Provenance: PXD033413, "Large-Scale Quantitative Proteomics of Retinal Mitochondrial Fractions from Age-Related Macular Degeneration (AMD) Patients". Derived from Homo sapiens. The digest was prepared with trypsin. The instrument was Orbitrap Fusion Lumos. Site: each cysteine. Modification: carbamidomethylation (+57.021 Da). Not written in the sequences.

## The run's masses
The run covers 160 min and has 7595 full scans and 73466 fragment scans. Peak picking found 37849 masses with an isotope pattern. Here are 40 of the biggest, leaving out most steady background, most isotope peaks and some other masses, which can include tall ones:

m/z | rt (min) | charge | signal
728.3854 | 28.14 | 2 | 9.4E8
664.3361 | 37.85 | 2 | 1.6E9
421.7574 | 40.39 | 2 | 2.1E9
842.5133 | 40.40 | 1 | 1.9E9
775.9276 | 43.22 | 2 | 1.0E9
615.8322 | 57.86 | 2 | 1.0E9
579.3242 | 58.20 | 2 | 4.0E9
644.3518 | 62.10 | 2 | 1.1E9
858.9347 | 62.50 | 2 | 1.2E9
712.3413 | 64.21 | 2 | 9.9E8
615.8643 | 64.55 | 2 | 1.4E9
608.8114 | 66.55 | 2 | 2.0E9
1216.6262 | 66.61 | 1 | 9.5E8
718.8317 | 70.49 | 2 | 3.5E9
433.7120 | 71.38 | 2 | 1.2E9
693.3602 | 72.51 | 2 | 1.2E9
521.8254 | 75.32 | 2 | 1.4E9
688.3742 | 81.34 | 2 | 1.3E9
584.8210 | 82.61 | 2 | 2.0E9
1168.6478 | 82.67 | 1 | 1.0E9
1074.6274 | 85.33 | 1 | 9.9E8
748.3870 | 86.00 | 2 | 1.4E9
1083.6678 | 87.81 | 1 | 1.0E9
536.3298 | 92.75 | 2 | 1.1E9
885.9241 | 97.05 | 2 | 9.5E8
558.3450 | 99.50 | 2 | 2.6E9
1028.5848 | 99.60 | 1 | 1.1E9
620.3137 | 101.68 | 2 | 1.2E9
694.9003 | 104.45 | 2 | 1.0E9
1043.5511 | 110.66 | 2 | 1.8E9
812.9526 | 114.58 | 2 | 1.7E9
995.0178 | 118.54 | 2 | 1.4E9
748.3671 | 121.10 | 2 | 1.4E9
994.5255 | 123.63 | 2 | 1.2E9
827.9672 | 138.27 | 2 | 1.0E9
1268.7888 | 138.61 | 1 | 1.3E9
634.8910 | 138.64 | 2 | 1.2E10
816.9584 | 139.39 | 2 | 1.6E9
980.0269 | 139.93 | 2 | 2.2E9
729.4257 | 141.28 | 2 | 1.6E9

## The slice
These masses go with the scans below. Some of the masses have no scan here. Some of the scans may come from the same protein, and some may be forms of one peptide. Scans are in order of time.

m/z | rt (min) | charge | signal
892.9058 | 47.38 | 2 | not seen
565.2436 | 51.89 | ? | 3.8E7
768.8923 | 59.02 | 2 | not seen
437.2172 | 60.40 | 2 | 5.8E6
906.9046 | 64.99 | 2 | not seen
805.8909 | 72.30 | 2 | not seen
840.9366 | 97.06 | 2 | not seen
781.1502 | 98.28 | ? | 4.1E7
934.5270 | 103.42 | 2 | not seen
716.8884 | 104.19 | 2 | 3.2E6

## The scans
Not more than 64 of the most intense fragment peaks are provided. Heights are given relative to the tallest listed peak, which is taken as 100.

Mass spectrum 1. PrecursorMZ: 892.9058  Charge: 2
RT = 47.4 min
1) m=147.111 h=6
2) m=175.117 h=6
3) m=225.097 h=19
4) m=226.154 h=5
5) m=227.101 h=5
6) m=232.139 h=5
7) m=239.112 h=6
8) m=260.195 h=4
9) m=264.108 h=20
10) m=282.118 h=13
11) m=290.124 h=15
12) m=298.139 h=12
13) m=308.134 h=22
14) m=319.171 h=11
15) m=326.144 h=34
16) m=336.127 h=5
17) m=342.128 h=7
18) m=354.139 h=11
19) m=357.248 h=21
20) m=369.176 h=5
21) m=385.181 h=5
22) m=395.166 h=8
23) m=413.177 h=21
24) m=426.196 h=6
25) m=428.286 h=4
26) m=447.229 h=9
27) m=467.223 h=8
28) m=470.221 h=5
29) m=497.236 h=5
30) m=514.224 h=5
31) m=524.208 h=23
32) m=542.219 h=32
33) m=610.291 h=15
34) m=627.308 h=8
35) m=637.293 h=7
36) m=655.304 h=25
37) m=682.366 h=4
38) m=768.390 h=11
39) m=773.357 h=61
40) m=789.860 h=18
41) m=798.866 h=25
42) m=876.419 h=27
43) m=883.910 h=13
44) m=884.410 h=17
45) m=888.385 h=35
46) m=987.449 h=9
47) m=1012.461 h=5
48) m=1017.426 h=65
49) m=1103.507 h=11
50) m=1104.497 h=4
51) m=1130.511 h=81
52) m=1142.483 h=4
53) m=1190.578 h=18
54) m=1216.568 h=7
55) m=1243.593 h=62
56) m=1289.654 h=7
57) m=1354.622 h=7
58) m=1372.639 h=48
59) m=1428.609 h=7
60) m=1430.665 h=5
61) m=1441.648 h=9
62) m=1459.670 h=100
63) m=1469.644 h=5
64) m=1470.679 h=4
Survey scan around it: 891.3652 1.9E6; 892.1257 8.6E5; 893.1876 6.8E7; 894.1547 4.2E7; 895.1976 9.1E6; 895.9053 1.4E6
Candidates:
#1 STHSELLEDYYQSGR (confidence 99%)
Source protein: ATP-binding cassette sub-family D member 3 (ABCD3, P28288)
Peak identities:
175.117 y1
225.097 int. HS
232.139 y2
239.112 int. TH
308.134 b3-H2O
319.171 y3
326.144 b3
336.127 int. HSE-H2O
354.139 int. HSE
385.181 a4
395.166 b4-H2O
413.177 b4
447.229 y4
467.223 int. HSEL
514.224 a5
524.208 b5-H2O
542.219 b5
610.291 y5
627.308 a6
637.293 b6-H2O
655.304 b6
768.390 b7
773.357 y6
789.860 y13-H2O 2+
798.866 y13 2+
883.910 precursor-H2O 2+
884.410 precursor-H2O 2+ 13C
888.385 y7
1012.461 b9
1017.426 y8
1130.511 y9
1243.593 y10
1354.622 y11-H2O
1372.639 y11
1441.648 y12-H2O
1459.670 y12
Probable co-eluting peptide: KPEDVLDDDDAGSAPLK [z=2] - y1 147.111, b2 226.154, y2 260.195, y3 357.248, y4 428.286, b4 470.221, b10 1142.483, y12 1216.568, b14 1428.609, y14 1430.665

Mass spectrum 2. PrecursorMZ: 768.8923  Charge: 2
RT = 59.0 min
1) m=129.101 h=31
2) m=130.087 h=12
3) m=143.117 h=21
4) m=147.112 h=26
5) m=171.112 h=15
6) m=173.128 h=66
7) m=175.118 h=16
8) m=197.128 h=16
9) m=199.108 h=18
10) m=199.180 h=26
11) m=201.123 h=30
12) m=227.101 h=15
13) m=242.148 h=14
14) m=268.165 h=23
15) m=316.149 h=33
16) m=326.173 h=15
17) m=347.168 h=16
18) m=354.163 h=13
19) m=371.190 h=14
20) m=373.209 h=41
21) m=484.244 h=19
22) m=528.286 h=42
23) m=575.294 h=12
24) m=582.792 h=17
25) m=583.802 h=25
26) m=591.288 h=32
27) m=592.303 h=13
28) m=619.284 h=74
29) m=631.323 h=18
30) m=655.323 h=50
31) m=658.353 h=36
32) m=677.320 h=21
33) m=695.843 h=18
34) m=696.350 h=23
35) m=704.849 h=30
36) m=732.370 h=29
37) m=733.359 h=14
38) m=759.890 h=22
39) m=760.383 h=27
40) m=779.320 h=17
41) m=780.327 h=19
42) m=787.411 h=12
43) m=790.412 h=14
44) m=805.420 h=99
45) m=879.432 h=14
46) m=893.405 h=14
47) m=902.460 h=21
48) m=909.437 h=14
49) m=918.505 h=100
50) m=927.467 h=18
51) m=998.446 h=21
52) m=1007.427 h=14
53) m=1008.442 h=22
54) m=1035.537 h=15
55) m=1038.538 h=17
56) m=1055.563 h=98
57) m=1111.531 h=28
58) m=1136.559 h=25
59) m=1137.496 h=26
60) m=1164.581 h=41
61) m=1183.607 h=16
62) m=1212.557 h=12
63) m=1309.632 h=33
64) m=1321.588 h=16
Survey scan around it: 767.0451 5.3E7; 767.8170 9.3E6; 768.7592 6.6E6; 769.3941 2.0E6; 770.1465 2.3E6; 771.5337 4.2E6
Candidates:
#1 (-17.03)-QEIQHLFREPEK (confidence 99%)
Source protein: Dolichyl-diphosphooligosaccharide--protein glycosyltransferase subunit 2 (RPN2, P04844)
Peak identities:
129.101 y1-H2O
130.087 y1-NH3
147.112 y1
199.108 int. EP-CO
227.101 int. EP
242.148 int. IQ
326.173 a3
354.163 b3
371.190 int. EIQ
373.209 y3
484.244 y4-H2O
528.286 y8 2+
582.792 b9 2+
583.802 y9-NH3 2+
591.288 a5
619.284 b5
631.323 b10 2+
658.353 y5
695.843 b11 2+
696.350 b11 2+ 13C
732.370 b6
759.890 precursor-H2O 2+
760.383 precursor-NH3 2+
787.411 y6-H2O
805.420 y6
879.432 b7
918.505 y7
1035.537 b8
1038.538 y8-NH3
1055.563 y8
1164.581 b9
1183.607 y9

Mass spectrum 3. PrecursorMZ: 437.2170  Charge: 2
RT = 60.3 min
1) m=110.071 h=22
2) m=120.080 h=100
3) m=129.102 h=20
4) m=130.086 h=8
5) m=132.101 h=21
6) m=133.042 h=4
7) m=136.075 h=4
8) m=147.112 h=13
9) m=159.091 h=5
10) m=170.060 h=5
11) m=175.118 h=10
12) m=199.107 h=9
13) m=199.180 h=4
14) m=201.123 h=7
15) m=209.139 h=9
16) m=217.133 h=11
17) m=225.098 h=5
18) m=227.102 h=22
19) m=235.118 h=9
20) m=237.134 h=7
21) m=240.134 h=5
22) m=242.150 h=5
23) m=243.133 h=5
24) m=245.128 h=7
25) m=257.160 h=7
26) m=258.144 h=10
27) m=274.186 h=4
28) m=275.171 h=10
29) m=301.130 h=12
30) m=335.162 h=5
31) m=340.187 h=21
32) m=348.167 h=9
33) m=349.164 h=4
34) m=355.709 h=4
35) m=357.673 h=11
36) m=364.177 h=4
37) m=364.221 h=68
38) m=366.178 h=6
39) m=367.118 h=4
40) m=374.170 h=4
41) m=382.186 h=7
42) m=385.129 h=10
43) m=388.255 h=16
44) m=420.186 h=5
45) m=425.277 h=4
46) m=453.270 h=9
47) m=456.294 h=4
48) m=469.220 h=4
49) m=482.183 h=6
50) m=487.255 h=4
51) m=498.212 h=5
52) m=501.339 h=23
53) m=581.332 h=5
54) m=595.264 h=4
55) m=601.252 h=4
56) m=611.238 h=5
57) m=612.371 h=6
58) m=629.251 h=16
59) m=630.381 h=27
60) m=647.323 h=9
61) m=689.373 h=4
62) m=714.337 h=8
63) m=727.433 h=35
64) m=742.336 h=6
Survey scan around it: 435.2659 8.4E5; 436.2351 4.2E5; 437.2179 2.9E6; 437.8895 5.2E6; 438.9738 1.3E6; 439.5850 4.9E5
Candidates:
#1 FPHSCLL (confidence 98%)
Source protein: Asparaginyl-tRNA synthetase (NARS2, Q96I59)
Peak identities:
110.071 immonium H
120.080 immonium F
132.101 y1
133.042 immonium C(cam)
217.133 a2
245.128 b2
364.177 b3-H2O
367.118 int. HSC-H2O
382.186 b3
385.129 int. HSC
469.220 b4
482.183 int. PHSC
498.212 int. HSCL
595.264 int. PHSCL
601.252 a5
611.238 b5-H2O
629.251 b5
714.337 a6
742.336 b6
Probable co-eluting peptide: FPEILQK [z=2] - y1 147.112, y2 275.171, b3 374.170, y3 388.255, b4 487.255, y4 501.339, y5 630.381, y6 727.433

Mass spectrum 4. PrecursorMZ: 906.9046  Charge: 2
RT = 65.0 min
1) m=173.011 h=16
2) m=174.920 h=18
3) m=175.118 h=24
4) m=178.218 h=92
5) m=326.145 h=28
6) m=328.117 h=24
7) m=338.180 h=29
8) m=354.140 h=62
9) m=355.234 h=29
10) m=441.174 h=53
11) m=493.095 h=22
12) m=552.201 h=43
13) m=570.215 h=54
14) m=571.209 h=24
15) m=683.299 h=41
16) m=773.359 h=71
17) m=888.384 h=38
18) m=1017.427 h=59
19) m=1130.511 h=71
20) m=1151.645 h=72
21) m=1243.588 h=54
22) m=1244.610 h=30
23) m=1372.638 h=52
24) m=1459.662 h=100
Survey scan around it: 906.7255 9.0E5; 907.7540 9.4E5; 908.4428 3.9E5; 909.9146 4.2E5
Compared with scan 1, this peptide measures about 28.00 Da heavier. Shared peaks include that scan's y1, y6, y7, y8, y9, y10, y11 and y12. Moved by the same mass: scan 1's b3 to 354.140, b4 to 441.174, b5 to 570.215, b6 to 683.299.
Candidates:
#1 (+27.99)-STHSELLEDYYQSGR (confidence 80%)
#2 S(+27.99)THSELLEDYYQSGR (confidence 10%)
The site of the modification is ambiguous.
Source protein: ATP-binding cassette sub-family D member 3 (ABCD3, P28288)
Peak identities, assuming the first:
175.118 y1
326.145 a3
354.140 b3
441.174 b4
552.201 b5-H2O
570.215 b5
683.299 b6
773.359 y6
888.384 y7
1017.427 y8
1130.511 y9
1243.588 y10
1372.638 y11
1459.662 y12

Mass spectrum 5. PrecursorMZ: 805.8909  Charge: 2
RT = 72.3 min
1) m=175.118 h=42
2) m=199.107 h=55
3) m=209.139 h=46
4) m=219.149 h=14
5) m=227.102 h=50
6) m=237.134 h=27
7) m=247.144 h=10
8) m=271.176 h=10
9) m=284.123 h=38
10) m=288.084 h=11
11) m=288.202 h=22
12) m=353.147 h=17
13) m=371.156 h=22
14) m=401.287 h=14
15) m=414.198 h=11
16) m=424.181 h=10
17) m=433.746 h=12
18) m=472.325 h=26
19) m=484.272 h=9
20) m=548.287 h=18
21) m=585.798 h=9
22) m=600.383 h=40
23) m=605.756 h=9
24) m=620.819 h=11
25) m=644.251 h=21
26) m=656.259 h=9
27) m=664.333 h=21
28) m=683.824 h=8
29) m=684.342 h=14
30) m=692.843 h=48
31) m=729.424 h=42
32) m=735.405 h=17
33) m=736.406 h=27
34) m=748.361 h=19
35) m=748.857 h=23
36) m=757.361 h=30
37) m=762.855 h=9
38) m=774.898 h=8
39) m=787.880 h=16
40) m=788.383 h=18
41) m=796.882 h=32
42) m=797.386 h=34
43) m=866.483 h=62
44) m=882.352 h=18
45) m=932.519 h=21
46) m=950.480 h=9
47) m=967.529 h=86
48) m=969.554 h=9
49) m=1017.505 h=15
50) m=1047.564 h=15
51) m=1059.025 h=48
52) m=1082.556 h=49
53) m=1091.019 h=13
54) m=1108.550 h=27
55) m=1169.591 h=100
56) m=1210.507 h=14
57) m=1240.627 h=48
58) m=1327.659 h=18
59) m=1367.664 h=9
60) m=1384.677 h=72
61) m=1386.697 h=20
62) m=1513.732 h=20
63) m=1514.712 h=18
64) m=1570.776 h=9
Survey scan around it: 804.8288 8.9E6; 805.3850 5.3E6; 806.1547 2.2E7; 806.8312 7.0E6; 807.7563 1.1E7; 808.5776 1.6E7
Candidates:
#1 PEGSASDTHEQAILR (confidence 99%)
Source protein: Dolichyl-diphosphooligosaccharide--protein glycosyltransferase subunit 2 (RPN2, P04844)
Peak identities:
175.118 y1
199.107 a2
227.102 b2
271.176 y2-NH3
284.123 b3
288.202 y2
353.147 b4-H2O
371.156 b4
401.287 y3
424.181 b5-H2O
433.746 y7 2+
472.325 y4
484.272 y8 2+
600.383 y5
605.756 b12 2+
620.819 y11 2+
644.251 b7
664.333 y12 2+
692.843 y13 2+
729.424 y6
748.361 y14-H2O 2+
748.857 y14-NH3 2+
757.361 y14 2+
796.882 precursor-H2O 2+
797.386 precursor-NH3 2+
866.483 y7
882.352 b9
967.529 y8
1082.556 y9
1169.591 y10
1210.507 b12
1240.627 y11
1327.659 y12
1367.664 y13-NH3
1384.677 y13
1513.732 y14

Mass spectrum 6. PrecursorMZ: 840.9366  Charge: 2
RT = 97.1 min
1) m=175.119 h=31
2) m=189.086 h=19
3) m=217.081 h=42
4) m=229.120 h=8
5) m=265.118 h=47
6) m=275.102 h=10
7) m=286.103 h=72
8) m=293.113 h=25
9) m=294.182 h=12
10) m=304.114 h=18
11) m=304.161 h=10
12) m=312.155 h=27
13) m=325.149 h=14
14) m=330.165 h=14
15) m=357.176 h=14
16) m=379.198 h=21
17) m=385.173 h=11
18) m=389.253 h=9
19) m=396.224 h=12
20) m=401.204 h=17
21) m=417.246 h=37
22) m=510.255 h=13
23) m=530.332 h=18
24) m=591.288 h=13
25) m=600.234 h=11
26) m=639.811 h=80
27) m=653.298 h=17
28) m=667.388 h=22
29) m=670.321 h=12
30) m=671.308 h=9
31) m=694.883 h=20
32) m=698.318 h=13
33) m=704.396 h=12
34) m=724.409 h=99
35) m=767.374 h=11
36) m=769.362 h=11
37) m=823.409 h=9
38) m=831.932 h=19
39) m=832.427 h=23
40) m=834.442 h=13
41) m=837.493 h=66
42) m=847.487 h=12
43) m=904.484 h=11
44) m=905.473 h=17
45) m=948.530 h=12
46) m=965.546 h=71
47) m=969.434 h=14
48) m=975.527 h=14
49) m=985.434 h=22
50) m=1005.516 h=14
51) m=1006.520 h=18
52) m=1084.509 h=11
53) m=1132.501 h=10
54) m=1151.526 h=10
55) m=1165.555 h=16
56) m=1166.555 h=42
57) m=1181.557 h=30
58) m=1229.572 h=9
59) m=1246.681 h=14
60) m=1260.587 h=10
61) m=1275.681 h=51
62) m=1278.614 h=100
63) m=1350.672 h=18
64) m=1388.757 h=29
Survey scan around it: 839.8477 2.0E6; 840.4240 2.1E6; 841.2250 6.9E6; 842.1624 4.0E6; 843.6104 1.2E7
Candidates:
#1 EYLD(-18.01)NVQLGHILER (confidence 85%)
Source protein: ATP-binding cassette sub-family D member 3 (ABCD3, P28288)
Peak identities:
175.119 y1
265.118 a2
275.102 b2-H2O
293.113 b2
304.161 y2
325.149 int. LD(-18.01)N
417.246 y3
530.332 y4
600.234 b5-NH3
667.388 y5
694.883 y12 2+
698.318 b6-H2O
724.409 y6
831.932 precursor-H2O 2+
832.427 precursor-NH3 2+
837.493 y7
948.530 y8-NH3
965.546 y8
1275.681 y11
1388.757 y12

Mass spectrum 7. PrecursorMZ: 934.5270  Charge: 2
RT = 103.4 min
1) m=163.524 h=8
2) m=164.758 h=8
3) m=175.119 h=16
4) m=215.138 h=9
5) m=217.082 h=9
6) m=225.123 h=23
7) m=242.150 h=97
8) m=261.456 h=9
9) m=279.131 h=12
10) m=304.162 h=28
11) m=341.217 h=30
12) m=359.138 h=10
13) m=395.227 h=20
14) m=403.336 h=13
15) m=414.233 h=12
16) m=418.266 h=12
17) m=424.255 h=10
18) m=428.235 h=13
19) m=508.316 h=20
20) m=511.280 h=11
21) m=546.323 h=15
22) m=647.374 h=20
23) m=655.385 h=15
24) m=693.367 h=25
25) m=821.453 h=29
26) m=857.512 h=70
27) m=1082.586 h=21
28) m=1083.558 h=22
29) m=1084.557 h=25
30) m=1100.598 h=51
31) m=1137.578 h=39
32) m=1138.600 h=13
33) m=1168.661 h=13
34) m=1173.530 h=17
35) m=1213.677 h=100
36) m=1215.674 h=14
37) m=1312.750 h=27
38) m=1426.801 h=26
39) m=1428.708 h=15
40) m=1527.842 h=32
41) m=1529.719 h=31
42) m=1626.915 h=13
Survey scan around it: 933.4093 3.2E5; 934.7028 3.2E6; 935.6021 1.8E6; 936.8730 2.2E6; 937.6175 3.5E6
Candidates:
#1 LQVTNVLS(+27.99)QPLTQATVK (confidence 90%)
Source protein: Dolichyl-diphosphooligosaccharide--protein glycosyltransferase subunit 2 (RPN2, P04844)
Peak identities:
215.138 int. LT
225.123 b2-NH3
242.150 b2
341.217 b3
414.233 int. VTNV
418.266 y4
424.255 b4-H2O
546.323 y5
647.374 y6
655.385 b6
857.512 y8
1082.586 y10-H2O
1083.558 y10-NH3
1084.557 y10-NH3 13C
1100.598 y10
1213.677 y11
1312.750 y12
1426.801 y13
1527.842 y14
1626.915 y15

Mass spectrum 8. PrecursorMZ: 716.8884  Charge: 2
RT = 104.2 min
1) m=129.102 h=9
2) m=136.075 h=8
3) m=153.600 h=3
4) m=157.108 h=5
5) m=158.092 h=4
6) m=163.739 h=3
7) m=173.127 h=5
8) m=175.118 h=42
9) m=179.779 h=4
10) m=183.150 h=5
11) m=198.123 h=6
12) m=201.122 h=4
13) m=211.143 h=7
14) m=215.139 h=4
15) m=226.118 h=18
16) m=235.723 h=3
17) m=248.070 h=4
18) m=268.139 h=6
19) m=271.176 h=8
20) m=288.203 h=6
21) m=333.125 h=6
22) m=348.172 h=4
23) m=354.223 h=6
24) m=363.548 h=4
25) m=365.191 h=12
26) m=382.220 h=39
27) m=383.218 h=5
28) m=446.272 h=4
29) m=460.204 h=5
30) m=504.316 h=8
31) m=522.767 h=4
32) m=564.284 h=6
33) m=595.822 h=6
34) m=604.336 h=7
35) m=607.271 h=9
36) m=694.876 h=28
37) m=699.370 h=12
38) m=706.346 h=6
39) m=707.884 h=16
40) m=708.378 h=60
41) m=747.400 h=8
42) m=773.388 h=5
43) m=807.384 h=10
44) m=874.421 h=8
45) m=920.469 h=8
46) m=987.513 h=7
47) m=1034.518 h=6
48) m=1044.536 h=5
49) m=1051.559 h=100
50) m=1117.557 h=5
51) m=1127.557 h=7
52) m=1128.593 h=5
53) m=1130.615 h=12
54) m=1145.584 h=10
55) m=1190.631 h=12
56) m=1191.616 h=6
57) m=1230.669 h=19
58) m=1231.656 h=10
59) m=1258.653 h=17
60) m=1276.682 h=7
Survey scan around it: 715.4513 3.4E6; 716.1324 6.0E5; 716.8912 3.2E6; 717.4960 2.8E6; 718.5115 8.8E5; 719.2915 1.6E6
Candidates:
#1 PQRPYMTLGTLR (confidence 99%)
Source protein: ATP-binding cassette sub-family D member 3 (ABCD3, P28288)
Peak identities:
136.075 immonium Y
157.108 y1-H2O
158.092 y1-NH3
175.118 y1
198.123 a2
215.139 int. TL
226.118 b2
271.176 y2-NH3
288.203 y2
354.223 a3
365.191 b3-NH3
382.220 b3
446.272 y4
522.767 b9 2+
564.284 b10-H2O 2+
595.822 y10-NH3 2+
604.336 y10 2+
707.884 precursor-H2O 2+
708.378 precursor-NH3 2+
773.388 b6
874.421 b7
987.513 b8
1034.518 y9-NH3
1044.536 b9
1051.559 y9
1127.557 b10-H2O
1145.584 b10
1190.631 y10-NH3
1230.669 a11
1258.653 b11

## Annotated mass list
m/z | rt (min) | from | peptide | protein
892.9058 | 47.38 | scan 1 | STHSELLEDYYQSGR | ABCD3
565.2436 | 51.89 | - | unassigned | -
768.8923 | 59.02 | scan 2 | (-17.03)-QEIQHLFREPEK | RPN2
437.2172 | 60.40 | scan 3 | FPHSCLL | NARS2
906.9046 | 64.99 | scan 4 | (+27.99)-STHSELLEDYYQSGR (site uncertain) | ABCD3
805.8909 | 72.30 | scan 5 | PEGSASDTHEQAILR | RPN2
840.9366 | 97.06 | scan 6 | EYLD(-18.01)NVQLGHILER | ABCD3
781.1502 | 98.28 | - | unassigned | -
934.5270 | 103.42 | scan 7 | LQVTNVLS(+27.99)QPLTQATVK | RPN2
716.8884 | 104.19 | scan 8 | PQRPYMTLGTLR | ABCD3

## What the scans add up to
- Scans 1, 4, 6 and 8: 3 peptides of ATP-binding cassette sub-family D member 3 (ABCD3, P28288). These scans cover residues 348-362, 509-520 and 544-557 of its 659 residues.
- Scans 2, 5 and 7: 3 peptides of Dolichyl-diphosphooligosaccharide--protein glycosyltransferase subunit 2 (RPN2, P04844). These scans cover residues 275-306 and 524-535 of its 631 residues.